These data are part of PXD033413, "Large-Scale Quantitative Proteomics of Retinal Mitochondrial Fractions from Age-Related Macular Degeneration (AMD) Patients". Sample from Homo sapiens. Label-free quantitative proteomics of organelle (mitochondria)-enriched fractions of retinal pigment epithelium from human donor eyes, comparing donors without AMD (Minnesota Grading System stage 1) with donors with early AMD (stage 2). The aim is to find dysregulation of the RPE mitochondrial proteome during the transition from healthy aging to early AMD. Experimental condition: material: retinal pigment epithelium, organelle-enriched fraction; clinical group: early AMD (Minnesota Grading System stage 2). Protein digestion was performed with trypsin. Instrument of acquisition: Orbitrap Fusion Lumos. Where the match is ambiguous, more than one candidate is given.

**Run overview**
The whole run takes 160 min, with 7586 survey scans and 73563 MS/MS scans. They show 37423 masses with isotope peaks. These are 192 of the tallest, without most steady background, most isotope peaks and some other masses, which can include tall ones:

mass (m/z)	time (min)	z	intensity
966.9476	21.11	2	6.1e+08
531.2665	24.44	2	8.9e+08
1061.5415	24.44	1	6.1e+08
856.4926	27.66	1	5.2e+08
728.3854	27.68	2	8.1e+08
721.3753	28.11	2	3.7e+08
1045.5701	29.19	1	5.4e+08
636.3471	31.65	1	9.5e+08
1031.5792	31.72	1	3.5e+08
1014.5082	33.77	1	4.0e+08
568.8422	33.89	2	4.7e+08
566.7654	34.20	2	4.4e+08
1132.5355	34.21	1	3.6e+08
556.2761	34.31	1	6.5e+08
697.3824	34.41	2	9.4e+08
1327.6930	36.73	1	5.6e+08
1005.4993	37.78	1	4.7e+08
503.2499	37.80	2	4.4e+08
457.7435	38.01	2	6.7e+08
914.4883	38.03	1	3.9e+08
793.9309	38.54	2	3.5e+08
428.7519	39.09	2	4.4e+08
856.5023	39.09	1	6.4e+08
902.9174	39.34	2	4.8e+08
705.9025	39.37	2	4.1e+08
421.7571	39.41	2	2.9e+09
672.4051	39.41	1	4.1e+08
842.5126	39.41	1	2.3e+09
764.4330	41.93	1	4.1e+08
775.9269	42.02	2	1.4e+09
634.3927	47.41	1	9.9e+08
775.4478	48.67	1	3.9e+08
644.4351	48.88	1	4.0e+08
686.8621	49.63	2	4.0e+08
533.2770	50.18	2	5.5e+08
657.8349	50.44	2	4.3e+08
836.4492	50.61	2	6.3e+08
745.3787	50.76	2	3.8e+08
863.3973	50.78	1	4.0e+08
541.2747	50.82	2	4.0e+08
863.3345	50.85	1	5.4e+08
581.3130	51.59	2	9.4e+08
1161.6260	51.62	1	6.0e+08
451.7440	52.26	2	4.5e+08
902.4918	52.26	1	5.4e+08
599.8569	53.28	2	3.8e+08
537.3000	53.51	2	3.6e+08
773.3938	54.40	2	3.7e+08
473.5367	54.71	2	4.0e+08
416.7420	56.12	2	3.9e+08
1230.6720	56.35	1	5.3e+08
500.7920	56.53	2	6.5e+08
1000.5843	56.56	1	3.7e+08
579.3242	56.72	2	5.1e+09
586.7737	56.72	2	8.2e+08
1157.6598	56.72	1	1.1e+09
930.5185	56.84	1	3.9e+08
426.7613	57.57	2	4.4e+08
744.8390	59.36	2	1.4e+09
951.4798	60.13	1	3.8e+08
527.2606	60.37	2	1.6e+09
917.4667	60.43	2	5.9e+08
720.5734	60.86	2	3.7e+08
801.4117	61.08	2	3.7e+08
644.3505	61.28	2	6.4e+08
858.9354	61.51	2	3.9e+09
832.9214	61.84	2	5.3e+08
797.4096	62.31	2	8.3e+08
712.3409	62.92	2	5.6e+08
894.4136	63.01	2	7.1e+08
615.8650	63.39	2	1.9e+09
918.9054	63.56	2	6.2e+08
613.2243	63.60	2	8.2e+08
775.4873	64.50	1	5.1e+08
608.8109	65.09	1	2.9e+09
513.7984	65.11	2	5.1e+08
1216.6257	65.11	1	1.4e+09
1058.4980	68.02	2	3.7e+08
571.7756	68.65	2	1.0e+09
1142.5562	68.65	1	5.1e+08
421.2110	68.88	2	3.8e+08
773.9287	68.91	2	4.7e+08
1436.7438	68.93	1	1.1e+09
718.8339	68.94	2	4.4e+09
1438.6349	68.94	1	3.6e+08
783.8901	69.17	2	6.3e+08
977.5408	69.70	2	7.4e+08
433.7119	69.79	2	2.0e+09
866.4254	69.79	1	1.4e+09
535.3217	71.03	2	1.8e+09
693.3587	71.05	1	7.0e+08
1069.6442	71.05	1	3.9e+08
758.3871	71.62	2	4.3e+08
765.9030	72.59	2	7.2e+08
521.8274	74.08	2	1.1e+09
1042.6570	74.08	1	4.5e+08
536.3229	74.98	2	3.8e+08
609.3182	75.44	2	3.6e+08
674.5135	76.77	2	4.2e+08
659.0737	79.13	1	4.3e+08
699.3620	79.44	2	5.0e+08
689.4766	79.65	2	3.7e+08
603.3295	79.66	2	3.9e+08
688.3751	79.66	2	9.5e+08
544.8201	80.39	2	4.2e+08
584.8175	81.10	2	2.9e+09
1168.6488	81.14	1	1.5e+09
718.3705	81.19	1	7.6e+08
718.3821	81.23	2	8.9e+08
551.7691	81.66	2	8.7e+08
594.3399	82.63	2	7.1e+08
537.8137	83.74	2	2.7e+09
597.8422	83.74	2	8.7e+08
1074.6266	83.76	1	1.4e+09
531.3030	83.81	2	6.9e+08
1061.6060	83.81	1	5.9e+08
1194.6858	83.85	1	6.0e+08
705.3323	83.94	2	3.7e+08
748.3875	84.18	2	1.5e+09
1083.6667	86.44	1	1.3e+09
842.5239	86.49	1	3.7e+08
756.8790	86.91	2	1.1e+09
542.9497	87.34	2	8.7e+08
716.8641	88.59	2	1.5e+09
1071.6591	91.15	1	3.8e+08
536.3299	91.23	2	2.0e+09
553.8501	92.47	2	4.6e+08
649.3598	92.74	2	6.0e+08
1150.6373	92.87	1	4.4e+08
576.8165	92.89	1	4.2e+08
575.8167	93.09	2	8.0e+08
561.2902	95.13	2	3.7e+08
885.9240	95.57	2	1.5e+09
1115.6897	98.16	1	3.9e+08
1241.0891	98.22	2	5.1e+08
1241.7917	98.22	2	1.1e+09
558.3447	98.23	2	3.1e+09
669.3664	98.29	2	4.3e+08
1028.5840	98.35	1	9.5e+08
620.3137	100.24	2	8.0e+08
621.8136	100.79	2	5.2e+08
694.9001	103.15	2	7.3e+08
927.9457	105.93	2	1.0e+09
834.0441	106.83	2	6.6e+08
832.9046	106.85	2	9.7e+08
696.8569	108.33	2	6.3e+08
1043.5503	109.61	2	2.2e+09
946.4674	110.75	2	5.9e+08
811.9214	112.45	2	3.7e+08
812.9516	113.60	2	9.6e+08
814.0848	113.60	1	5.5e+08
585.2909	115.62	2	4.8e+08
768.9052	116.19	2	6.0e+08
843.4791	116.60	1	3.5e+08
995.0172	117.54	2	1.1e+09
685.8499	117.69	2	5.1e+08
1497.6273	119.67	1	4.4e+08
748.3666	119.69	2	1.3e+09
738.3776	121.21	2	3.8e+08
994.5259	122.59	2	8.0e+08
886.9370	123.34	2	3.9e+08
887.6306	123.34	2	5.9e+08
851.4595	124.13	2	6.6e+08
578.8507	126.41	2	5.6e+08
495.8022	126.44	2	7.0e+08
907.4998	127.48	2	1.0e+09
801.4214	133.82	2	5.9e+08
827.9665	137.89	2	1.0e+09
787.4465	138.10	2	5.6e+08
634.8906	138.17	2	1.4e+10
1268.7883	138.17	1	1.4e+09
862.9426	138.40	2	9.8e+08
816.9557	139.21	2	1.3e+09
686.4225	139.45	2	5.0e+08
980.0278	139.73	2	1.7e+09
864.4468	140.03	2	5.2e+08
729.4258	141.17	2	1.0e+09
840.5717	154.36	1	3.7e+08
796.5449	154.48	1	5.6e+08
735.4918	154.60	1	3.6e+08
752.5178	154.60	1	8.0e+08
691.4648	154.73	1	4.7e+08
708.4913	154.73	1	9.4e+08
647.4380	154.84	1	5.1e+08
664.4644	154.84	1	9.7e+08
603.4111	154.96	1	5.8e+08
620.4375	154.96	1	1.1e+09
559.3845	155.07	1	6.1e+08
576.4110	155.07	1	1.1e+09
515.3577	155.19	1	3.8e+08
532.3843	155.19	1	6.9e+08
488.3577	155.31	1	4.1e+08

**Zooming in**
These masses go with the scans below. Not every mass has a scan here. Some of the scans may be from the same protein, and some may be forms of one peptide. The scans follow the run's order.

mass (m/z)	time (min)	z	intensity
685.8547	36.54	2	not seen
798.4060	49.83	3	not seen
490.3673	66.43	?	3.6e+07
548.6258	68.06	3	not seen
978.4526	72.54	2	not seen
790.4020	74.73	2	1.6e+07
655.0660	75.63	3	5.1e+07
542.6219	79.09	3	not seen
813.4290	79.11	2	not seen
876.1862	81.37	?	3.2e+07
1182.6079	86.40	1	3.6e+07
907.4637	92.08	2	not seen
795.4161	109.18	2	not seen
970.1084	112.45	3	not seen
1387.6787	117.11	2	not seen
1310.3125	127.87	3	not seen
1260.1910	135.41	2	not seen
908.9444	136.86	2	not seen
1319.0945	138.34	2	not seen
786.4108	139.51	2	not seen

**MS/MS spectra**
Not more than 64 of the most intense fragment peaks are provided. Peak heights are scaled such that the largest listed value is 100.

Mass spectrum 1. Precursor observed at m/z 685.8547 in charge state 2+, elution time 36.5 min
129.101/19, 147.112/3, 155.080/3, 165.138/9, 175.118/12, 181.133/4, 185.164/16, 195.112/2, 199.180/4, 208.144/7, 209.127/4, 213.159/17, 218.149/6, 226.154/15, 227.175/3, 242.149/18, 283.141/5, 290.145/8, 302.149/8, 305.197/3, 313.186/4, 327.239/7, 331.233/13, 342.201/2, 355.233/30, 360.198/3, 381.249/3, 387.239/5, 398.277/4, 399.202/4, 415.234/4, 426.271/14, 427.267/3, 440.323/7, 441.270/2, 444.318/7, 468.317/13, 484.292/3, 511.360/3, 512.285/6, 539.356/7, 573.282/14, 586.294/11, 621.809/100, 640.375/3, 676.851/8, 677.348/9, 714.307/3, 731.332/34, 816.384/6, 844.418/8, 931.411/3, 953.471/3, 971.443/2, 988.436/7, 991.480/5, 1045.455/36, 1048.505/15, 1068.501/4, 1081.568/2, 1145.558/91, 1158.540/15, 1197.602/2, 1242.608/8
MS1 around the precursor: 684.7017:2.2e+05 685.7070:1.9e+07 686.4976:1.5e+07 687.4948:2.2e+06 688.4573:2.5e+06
Proposed sequence: KPPGFLPTNEDR (99%)
Source protein: Sodium/iodide cotransporter (SLC5A5, Q92911)
Ions assigned: 175.118: y1 | 290.145: y2 | 731.332: y6 | 844.418: y7 | 991.480: y8 | 1048.505: y9 | 1145.558: y10 | 573.282: y10²⁺ | 1242.608: y11 | 621.809: y11²⁺ | 226.154: b2 | 640.375: b6 | 1081.568: b10 | 714.307: y6-NH3 | 208.144: b2-H2O | 209.127: b2-NH3 | 305.197: b3-H2O | 676.851: precursor-H2O²⁺ | 677.348: precursor-NH3²⁺ | 155.080: int. PG | 195.112: int. PP | 302.149: int. PGF | 399.202: int. PPGF | 415.234: int. PGFL | 512.285: int. PPGFL
Apparently also in the isolation window: VLIGGDETPEGQR/2 at m/z 685.85, with 213.159: b2 | 360.198: y3 | 586.294: y5 | 816.384: y7 | 931.411: y8 | 988.436: y9 | 1045.455: y10 | 1158.540: y11

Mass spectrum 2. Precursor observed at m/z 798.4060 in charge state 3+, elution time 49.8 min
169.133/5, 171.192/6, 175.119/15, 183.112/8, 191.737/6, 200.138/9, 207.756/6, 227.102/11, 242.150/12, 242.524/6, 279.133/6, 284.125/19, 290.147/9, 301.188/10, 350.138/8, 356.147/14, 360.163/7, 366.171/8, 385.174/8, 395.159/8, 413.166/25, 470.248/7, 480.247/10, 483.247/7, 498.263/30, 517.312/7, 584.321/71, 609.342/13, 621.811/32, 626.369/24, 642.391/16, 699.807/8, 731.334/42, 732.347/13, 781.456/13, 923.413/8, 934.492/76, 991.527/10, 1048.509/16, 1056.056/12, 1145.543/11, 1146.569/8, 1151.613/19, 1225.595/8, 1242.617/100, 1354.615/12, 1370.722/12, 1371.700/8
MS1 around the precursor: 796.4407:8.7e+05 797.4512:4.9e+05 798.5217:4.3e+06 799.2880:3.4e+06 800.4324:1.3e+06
Compared with scan 1, this peptide measures about 1022.50 Da heavier. Recurring here: scan 1's y1, y2, y6, y9, y11 and y11²⁺.
Proposed sequence: GPEELPTGNKKPPGFLPTNEDR (90%)
Source protein: Sodium/iodide cotransporter (SLC5A5, Q92911)
Ions assigned: 175.119: y1 | 290.147: y2 | 731.334: y6 | 366.171: y6²⁺ | 1048.509: y9 | 1242.617: y11 | 621.811: y11²⁺ | 1370.722: y12 | 934.492: y17²⁺ | 284.125: b3 | 413.166: b4 | 1151.613: b11 | 1225.595: y11-NH3 | 395.159: b4-H2O | 385.174: a4 | 227.102: int. PE | 356.147: int. PEE | 609.342: int. PPGFLP | 626.369: int. PTGNKK

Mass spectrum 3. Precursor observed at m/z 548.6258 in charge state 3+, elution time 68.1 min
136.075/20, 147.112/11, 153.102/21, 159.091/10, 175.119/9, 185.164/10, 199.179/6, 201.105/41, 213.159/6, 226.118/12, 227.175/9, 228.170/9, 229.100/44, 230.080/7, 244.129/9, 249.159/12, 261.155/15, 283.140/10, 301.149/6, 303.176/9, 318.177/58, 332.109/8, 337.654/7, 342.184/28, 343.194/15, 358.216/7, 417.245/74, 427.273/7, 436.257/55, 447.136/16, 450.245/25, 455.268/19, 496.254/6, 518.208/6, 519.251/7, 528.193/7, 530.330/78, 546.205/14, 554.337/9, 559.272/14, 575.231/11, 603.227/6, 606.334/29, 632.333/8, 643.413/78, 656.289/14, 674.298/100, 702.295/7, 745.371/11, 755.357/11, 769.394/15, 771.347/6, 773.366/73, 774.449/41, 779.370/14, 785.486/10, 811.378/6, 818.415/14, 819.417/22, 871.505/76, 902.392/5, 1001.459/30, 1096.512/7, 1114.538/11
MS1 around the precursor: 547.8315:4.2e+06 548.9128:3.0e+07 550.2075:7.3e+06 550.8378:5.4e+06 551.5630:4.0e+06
Proposed sequence: VKDTDDVPMILVGNK (99%)
Source protein: Ras-related protein Rap-1b (RAP1B, P61224) (or a close relative)
Ions assigned: 147.112: y1 | 261.155: y2 | 318.177: y3 | 417.245: y4 | 530.330: y5 | 643.413: y6 | 774.449: y7 | 871.505: y8 | 436.257: y8²⁺ | 228.170: b2 | 343.194: b3 | 559.272: b5 | 674.298: b6 | 337.654: b6²⁺ | 773.366: b7 | 1001.459: b9 | 1114.538: b10 | 244.129: y2-NH3 | 301.149: y3-NH3 | 656.289: b6-H2O | 755.357: b7-H2O | 745.371: a7 | 185.164: int. LV-CO | 199.179: int. IL-CO | 201.105: int. PM-CO | 213.159: int. LV | 227.175: int. IL | 229.100: int. PM | 332.109: int. DTD | 342.184: int. PMI | 358.216: int. MIL | 447.136: int. DTDD | 455.268: int. PMIL | 554.337: int. PMILV
Apparently also in the isolation window: KFYGPEGPYGVFAGR/3 at m/z 548.94, with 175.119: y1 | 303.176: y3 | 450.245: y4 | 496.254: b4 | 606.334: y6 | 769.394: y7 | 779.370: b7 | 1096.512: b10

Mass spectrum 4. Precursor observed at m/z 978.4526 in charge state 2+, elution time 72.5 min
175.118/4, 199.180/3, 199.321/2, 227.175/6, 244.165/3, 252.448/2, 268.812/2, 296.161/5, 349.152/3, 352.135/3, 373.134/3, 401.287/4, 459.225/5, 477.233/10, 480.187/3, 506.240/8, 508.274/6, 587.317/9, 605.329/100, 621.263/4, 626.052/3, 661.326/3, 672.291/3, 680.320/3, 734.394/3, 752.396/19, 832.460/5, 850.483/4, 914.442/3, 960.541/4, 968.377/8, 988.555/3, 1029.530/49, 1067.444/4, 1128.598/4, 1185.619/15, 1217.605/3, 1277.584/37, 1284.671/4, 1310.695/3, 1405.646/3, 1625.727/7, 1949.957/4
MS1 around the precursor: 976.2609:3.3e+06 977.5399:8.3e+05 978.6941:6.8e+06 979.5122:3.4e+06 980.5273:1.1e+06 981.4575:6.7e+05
Proposed sequence: KAMGYQPLVTMDDAMER (99%)
Source protein: Sterol-4-alpha-carboxylate 3-dehydrogenase, decarboxylating (NSDHL, Q15738)
Ions assigned: 175.118: y1 | 506.240: y4 | 621.263: y5 | 968.377: y8 | 1067.444: y9 | 1277.584: y11 | 1405.646: y12 | 1625.727: y14 | 349.152: int. GYQ | 480.187: int. MGYQ
Apparently also in the isolation window: AVQEDEVGVPGSNSADLLR/2 at m/z 978.49, with 401.287: y3 | 1029.530: y10 | 1128.598: y11 | 1185.619: y12

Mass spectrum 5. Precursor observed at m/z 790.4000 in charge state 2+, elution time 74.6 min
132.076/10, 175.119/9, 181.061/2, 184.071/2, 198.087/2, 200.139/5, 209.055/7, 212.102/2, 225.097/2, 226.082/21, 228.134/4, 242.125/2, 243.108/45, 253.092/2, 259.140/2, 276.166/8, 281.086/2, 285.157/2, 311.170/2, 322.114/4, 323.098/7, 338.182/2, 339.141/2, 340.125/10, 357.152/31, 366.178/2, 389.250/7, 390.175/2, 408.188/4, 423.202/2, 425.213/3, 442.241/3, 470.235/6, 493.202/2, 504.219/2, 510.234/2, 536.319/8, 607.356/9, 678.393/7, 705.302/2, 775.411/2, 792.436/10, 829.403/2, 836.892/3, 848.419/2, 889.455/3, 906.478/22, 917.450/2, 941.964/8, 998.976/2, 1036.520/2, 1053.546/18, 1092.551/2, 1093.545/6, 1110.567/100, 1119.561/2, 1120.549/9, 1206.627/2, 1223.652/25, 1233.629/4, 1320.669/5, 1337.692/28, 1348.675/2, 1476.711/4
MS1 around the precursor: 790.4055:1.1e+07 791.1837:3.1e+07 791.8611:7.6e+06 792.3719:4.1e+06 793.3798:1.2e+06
Proposed sequence: NQNIGFNNAAFITR (99%)
Source protein: GDP-Man:Man(3)GlcNAc(2)-PP-Dol alpha-1,2-mannosyltransferase (ALG11, Q2TAA5)
Ions assigned: 175.119: y1 | 276.166: y2 | 389.250: y3 | 536.319: y4 | 607.356: y5 | 678.393: y6 | 792.436: y7 | 906.478: y8 | 1053.546: y9 | 1110.567: y10 | 1223.652: y11 | 1337.692: y12 | 243.108: b2 | 357.152: b3 | 470.235: b4 | 259.140: y2-NH3 | 775.411: y7-NH3 | 889.455: y8-NH3 | 1036.520: y9-NH3 | 1092.551: y10-H2O | 1093.545: y10-NH3 | 1206.627: y11-NH3 | 1320.669: y12-NH3 | 225.097: b2-H2O | 226.082: b2-NH3 | 339.141: b3-H2O | 340.125: b3-NH3 | 510.234: b5-NH3 | 442.241: a4 | 200.139: int. NI-CO | 228.134: int. NI | 285.157: int. NIG

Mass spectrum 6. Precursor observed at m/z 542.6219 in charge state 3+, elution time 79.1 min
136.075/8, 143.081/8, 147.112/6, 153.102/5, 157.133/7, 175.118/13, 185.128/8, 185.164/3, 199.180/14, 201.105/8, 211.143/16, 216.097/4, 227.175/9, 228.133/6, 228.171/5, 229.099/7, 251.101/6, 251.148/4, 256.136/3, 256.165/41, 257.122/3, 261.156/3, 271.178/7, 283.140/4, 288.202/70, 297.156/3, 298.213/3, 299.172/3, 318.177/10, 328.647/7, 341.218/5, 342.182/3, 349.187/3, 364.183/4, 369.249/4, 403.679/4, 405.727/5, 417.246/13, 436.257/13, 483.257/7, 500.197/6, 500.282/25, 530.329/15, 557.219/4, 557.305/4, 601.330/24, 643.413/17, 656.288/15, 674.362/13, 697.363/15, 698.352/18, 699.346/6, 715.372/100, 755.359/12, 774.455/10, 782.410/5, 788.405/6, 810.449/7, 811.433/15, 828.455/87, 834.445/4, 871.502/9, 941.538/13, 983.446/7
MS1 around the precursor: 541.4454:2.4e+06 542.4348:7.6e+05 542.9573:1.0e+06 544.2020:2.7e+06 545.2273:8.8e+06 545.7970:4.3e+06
Proposed sequence: VKDTD(-h2o)DVPMILVGNK (25%); or VKD(-h2o)TDDVPMILVGNK (25%); or VKDTDD(-h2o)VPMILVGNK (25%); or VKDT(-h2o)DDVPMILVGNK (10%)
Localization is not certain.
Source protein: Ras-related protein Rap-1b (RAP1B, P61224) (or a close relative)
Ions assigned for the leading candidate: 147.112: y1 | 261.156: y2 | 318.177: y3 | 417.246: y4 | 530.329: y5 | 643.413: y6 | 774.455: y7 | 871.502: y8 | 436.257: y8²⁺ | 228.171: b2 | 656.288: b6 | 328.647: b6²⁺ | 755.359: b7 | 983.446: b9 | 211.143: b2-NH3 | 342.182: int. PMI

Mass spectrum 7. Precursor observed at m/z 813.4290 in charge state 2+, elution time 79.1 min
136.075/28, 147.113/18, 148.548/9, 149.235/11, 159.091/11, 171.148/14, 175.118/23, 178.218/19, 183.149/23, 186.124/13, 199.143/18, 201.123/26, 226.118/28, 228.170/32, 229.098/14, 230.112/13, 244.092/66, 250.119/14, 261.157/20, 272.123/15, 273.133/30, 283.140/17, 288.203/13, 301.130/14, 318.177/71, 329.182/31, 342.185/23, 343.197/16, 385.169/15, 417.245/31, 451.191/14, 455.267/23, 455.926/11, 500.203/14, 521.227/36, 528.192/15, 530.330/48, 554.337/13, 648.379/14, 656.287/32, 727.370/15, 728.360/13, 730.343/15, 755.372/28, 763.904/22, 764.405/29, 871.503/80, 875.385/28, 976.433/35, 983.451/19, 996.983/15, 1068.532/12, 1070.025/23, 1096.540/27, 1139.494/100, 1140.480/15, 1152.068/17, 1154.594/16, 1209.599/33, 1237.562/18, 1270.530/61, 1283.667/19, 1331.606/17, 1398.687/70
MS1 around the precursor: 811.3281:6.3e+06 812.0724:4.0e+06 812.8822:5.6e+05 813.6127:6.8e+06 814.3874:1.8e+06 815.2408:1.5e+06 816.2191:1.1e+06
Proposed sequence: VKDTD(-h2o)DVPMILVGNK (40%); or VKDTDD(-h2o)VPMILVGNK (35%); or VKDT(-h2o)DDVPMILVGNK (15%)
Localization is not certain.
Source protein: Ras-related protein Rap-1b (RAP1B, P61224) (or a close relative)
Ions assigned for the leading candidate: 147.113: y1 | 261.157: y2 | 318.177: y3 | 417.245: y4 | 530.330: y5 | 871.503: y8 | 1283.667: y12 | 1398.687: y13 | 763.904: y14²⁺ | 228.170: b2 | 343.197: b3 | 656.287: b6 | 983.451: b9 | 1096.540: b10 | 1068.532: a10 | 342.185: int. PMI | 455.267: int. PMIL | 554.337: int. PMILV | 764.405: y14²⁺ iso1

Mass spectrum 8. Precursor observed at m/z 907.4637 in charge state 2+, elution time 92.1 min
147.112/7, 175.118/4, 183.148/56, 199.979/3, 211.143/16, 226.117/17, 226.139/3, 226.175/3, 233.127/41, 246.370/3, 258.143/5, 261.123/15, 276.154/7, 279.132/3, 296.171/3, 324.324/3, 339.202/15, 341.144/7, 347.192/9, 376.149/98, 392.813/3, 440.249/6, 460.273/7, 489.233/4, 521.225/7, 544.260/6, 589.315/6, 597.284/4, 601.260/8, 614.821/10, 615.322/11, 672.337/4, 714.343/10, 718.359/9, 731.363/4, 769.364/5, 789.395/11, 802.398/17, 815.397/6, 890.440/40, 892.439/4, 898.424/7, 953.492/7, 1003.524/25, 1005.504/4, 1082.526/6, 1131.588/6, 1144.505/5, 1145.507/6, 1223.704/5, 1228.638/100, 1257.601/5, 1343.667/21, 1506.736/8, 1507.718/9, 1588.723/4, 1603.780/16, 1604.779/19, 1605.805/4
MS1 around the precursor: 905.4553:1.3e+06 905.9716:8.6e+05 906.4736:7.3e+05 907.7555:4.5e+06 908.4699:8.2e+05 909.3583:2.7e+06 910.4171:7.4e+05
Proposed sequence: PIPYDPQITAEELAEK (98%)
Source protein: DGAT1/2-independent enzyme synthesizing storage lipids (TMEM68, Q96MH6)
Ions assigned: 147.112: y1 | 276.154: y2 | 347.192: y3 | 460.273: y4 | 589.315: y5 | 718.359: y6 | 789.395: y7 | 890.440: y8 | 1003.524: y9 | 1131.588: y10 | 1228.638: y11 | 614.821: y11²⁺ | 1343.667: y12 | 672.337: y12²⁺ | 1506.736: y13 | 1603.780: y14 | 802.398: y14²⁺ | 211.143: b2 | 258.143: y2-H2O | 183.148: a2 | 226.117: int. PQ | 233.127: int. PY-CO | 261.123: int. PY | 339.202: int. PQI | 341.144: int. DPQ | 376.149: int. PYD | 440.249: int. PQIT | 489.233: int. IPYD | 601.260: int. PYDPQ | 714.343: int. PYDPQI | 615.322: y11²⁺ iso1 | 1604.779: y14 iso1

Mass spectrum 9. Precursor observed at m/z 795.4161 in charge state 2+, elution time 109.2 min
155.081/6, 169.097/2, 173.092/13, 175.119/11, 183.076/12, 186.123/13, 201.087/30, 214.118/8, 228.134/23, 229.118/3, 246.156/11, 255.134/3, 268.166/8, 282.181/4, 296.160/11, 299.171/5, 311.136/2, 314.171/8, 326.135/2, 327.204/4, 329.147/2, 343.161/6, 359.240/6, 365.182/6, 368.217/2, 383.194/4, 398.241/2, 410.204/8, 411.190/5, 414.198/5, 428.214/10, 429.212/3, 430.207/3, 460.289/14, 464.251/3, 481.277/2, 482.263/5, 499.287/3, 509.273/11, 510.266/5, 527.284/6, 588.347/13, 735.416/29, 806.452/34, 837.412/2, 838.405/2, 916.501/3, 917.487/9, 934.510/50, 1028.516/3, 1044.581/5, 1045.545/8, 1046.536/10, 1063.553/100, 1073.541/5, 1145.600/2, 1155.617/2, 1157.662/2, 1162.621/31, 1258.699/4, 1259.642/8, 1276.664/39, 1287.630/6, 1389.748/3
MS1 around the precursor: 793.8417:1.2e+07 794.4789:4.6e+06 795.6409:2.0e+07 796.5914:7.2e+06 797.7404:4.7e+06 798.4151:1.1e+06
Proposed sequence: EAINVEQAFQTIAR (99%)
Source protein: Ras-related protein Rab-7a (RAB7A, P51149)
Ions assigned: 175.119: y1 | 246.156: y2 | 359.240: y3 | 460.289: y4 | 588.347: y5 | 735.416: y6 | 806.452: y7 | 934.510: y8 | 1063.553: y9 | 1162.621: y10 | 1276.664: y11 | 1389.748: y12 | 201.087: b2 | 314.171: b3 | 428.214: b4 | 527.284: b5 | 916.501: y8-H2O | 917.487: y8-NH3 | 1045.545: y9-H2O | 1046.536: y9-NH3 | 1145.600: y10-NH3 | 1259.642: y11-NH3 | 183.076: b2-H2O | 296.160: b3-H2O | 410.204: b4-H2O | 411.190: b4-NH3 | 509.273: b5-H2O | 837.412: b8-H2O | 173.092: a2 | 499.287: a5 | 186.123: int. NV-CO | 214.118: int. NV | 228.134: int. IN | 229.118: int. VE | 299.171: int. AIN | 311.136: int. EQA-H2O | 327.204: int. INV | 329.147: int. EQA | 343.161: int. NVE | 398.241: int. AINV

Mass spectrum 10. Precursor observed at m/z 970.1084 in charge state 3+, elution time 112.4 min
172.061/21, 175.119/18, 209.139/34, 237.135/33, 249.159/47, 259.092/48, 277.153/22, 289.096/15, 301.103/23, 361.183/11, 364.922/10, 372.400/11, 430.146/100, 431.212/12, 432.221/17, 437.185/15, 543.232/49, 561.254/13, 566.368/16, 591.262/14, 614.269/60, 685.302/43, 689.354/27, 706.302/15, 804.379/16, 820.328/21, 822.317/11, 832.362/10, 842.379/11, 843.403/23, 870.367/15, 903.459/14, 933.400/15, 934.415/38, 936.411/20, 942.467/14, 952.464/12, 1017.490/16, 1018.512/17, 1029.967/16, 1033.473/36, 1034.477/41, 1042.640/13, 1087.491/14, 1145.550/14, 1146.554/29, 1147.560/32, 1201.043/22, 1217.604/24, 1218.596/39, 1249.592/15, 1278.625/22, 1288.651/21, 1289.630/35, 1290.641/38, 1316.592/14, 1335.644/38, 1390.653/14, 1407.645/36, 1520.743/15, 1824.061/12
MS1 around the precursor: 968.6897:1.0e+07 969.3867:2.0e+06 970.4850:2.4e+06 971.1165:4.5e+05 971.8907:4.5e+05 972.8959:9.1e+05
Proposed sequence: YLC(cam)AGAVDFYNNLENFNVDKEAGER (99%)
Source protein: Glycogen [starch] synthase, muscle (GYS1, P13807)
Ions assigned: 175.119: y1 | 361.183: y3 | 432.221: y4 | 561.254: y5 | 689.354: y6 | 804.379: y7 | 903.459: y8 | 1017.490: y9 | 1278.625: y11 | 1407.645: y12 | 1520.743: y13 | 1029.967: y17²⁺ | 1087.491: y18²⁺ | 1201.043: y21²⁺ | 1316.592: y23²⁺ | 277.153: b2 | 437.185: b3 | 1146.554: y10-H2O | 1147.560: y10-NH3 | 832.362: b8-H2O | 249.159: a2 | 289.096: int. C(cam)AG

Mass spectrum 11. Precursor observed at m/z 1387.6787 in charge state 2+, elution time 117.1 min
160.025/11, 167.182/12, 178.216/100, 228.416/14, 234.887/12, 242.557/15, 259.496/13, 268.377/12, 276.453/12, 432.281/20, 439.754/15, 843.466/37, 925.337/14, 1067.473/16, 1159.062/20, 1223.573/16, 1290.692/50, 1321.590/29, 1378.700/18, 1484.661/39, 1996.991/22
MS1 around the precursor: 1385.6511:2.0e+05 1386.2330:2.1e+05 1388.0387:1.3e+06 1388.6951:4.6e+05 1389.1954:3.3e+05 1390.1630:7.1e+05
Proposed sequence: YIGGC(cam)QVGSYVHYPTISTDMLSVVK (60%); or another sequence or form (40%)
Source protein: GDP-Man:Man(3)GlcNAc(2)-PP-Dol alpha-1,2-mannosyltransferase (ALG11, Q2TAA5), if the peptide is right
Ions assigned: 432.281: y4 | 1290.692: y12 | 1996.991: y18 | 1321.590: b12 | 1484.661: b13 | 1067.473: b10-H2O

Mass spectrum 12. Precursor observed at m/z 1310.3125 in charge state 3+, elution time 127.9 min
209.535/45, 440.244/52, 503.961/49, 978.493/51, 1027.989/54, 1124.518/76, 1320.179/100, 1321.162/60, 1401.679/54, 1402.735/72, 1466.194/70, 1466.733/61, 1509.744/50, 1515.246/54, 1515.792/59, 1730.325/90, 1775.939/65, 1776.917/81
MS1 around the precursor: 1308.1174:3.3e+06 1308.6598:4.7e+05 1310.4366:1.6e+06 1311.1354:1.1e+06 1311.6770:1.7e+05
Proposed sequence: unassigned

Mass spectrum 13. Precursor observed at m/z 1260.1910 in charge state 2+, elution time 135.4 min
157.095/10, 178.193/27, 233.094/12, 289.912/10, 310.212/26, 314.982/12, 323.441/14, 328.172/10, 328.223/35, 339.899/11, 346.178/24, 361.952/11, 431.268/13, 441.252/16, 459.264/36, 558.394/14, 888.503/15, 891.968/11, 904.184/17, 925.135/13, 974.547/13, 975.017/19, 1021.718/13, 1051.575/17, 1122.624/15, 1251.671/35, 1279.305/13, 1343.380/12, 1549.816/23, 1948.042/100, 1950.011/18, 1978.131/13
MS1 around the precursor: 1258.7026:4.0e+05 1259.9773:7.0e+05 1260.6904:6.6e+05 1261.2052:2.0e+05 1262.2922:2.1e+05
Proposed sequence: IITMLPTSINAIEAYSGAN(deam)GILKK (85%); or another sequence or form (15%)
Source protein: 3-hydroxyisobutyrate dehydrogenase, mitochondrial (HIBADH, P31937)
Ions assigned: 558.394: y5 | 888.503: y9 | 1051.575: y10 | 1122.624: y11 | 1251.671: y12 | 1549.816: y15 | 1948.042: y19 | 328.223: b3 | 459.264: b4 | 310.212: b3-H2O | 441.252: b4-H2O | 431.268: a4 | 233.094: int. TM | 346.178: int. ITM

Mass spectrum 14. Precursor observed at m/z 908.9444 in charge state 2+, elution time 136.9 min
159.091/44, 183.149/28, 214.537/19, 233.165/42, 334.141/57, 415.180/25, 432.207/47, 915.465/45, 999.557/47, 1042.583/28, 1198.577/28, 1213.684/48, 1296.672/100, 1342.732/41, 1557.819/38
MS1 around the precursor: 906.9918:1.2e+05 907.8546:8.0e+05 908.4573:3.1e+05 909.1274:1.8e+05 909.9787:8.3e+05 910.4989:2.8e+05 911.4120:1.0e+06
Proposed sequence: DAFWPNGILAEAVPC(cam)R at M+1 (90%)
Source protein: Sorting nexin-13 (SNX13, Q9Y5W8)
Ions assigned: 432.207: y3 | 915.465: y8 | 1296.672: y12 | 334.141: b3 | 415.180: y3-NH3 | 159.091: imm. W

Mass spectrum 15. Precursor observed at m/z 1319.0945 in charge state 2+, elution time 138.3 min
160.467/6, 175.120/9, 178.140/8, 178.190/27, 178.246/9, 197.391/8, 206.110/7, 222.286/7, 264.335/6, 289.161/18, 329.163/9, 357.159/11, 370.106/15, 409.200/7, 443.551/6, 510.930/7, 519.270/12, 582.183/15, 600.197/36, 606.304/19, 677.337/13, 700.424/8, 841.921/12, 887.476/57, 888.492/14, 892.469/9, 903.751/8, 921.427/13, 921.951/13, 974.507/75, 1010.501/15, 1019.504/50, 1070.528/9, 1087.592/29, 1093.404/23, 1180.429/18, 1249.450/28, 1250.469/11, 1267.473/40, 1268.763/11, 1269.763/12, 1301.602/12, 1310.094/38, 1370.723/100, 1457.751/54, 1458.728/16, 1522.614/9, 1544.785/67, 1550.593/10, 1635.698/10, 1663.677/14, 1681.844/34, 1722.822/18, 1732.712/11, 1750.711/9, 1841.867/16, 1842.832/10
Proposed sequence: C(pyrocam)PEETPVC(cam)HSSPWLSPLASMVGGR (70%); or another sequence or form (30%)
Source protein: GPI ethanolamine phosphate transferase 3, catalytic subunit (PIGO, Q8TEQ8), if the peptide is right
Ions assigned: 175.120: y1 | 289.161: y3 | 519.270: y5 | 606.304: y6 | 677.337: y7 | 887.476: y9 | 974.507: y10 | 1087.592: y11 | 1370.723: y13 | 1457.751: y14 | 1544.785: y15 | 1681.844: y16 | 1841.867: y17 | 1019.504: y19²⁺ | 370.106: b3 | 600.197: b5 | 1093.404: b9 | 1180.429: b10 | 1267.473: b11 | 1550.593: b13 | 1663.677: b14 | 1750.711: b15 | 1010.501: y19-H2O²⁺ | 582.183: b5-H2O | 1249.450: b11-H2O | 1732.712: b15-H2O | 1522.614: a13 | 1635.698: a14 | 1310.094: precursor-H2O²⁺ | 357.159: int. PVC(cam)

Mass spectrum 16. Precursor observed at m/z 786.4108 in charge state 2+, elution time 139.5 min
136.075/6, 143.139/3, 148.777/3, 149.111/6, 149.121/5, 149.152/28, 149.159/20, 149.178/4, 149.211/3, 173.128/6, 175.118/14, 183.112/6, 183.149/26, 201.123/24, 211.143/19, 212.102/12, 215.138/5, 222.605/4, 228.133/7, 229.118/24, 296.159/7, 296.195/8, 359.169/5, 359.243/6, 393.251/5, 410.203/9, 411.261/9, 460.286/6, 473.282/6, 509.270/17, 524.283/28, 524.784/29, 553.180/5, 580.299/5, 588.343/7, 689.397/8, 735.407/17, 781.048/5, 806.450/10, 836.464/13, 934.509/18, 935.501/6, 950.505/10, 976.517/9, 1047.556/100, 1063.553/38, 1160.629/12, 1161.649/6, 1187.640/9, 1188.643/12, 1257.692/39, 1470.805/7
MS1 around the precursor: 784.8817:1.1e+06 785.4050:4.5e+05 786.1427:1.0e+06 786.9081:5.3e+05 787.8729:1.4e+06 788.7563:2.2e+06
Relative to scan 9, this peptide measures about 18.01 Da lighter. Recurring here: that scan's y1, y3, y4, y5, y6, y7, y8 and y9. Shifted by that mass: scan 9's b3 to 296.159, b4 to 410.203, b5 to 509.270.
Proposed sequence: (pyro)-EAINVEQAFQTIAR (75%); or another sequence or form (25%)
Source protein: Ras-related protein Rab-7a (RAB7A, P51149), if the peptide is right
Ions assigned: 175.118: y1 | 359.243: y3 | 460.286: y4 | 588.343: y5 | 735.407: y6 | 806.450: y7 | 934.509: y8 | 1063.553: y9 | 296.159: b3 | 410.203: b4 | 509.270: b5

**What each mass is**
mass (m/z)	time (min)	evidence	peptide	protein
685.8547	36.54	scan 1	KPPGFLPTNEDR	SLC5A5
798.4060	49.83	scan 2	GPEELPTGNKKPPGFLPTNEDR	SLC5A5
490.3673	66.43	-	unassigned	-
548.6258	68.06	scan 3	VKDTDDVPMILVGNK	RAP1B (or a close relative)
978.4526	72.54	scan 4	KAMGYQPLVTMDDAMER	NSDHL
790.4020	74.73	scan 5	NQNIGFNNAAFITR	ALG11
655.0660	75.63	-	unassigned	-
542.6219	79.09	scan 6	VKDTD(-h2o)DVPMILVGNK (site uncertain)	RAP1B (or a close relative)
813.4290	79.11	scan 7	VKDTD(-h2o)DVPMILVGNK (site uncertain)	RAP1B (or a close relative)
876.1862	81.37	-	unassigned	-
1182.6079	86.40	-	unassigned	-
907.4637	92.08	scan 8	PIPYDPQITAEELAEK	TMEM68
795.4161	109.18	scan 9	EAINVEQAFQTIAR	RAB7A
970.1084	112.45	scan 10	YLC(cam)AGAVDFYNNLENFNVDKEAGER	GYS1
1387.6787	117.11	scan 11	YIGGC(cam)QVGSYVHYPTISTDMLSVVK (uncertain)	ALG11, if the peptide is right
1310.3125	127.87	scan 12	unassigned	-
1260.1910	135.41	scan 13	IITMLPTSINAIEAYSGAN(deam)GILKK	HIBADH
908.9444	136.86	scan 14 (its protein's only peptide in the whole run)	DAFWPNGILAEAVPC(cam)R at M+1	SNX13 (rests on one peptide)
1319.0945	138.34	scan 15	C(pyrocam)PEETPVC(cam)HSSPWLSPLASMVGGR (uncertain)	PIGO, if the peptide is right
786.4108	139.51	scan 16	(pyro)-EAINVEQAFQTIAR (uncertain)	RAB7A, if the peptide is right

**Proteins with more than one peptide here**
- Scans 1 and 2: 2 peptides of Sodium/iodide cotransporter (SLC5A5, Q92911). These scans cover residues 590-611 of its 643 residues.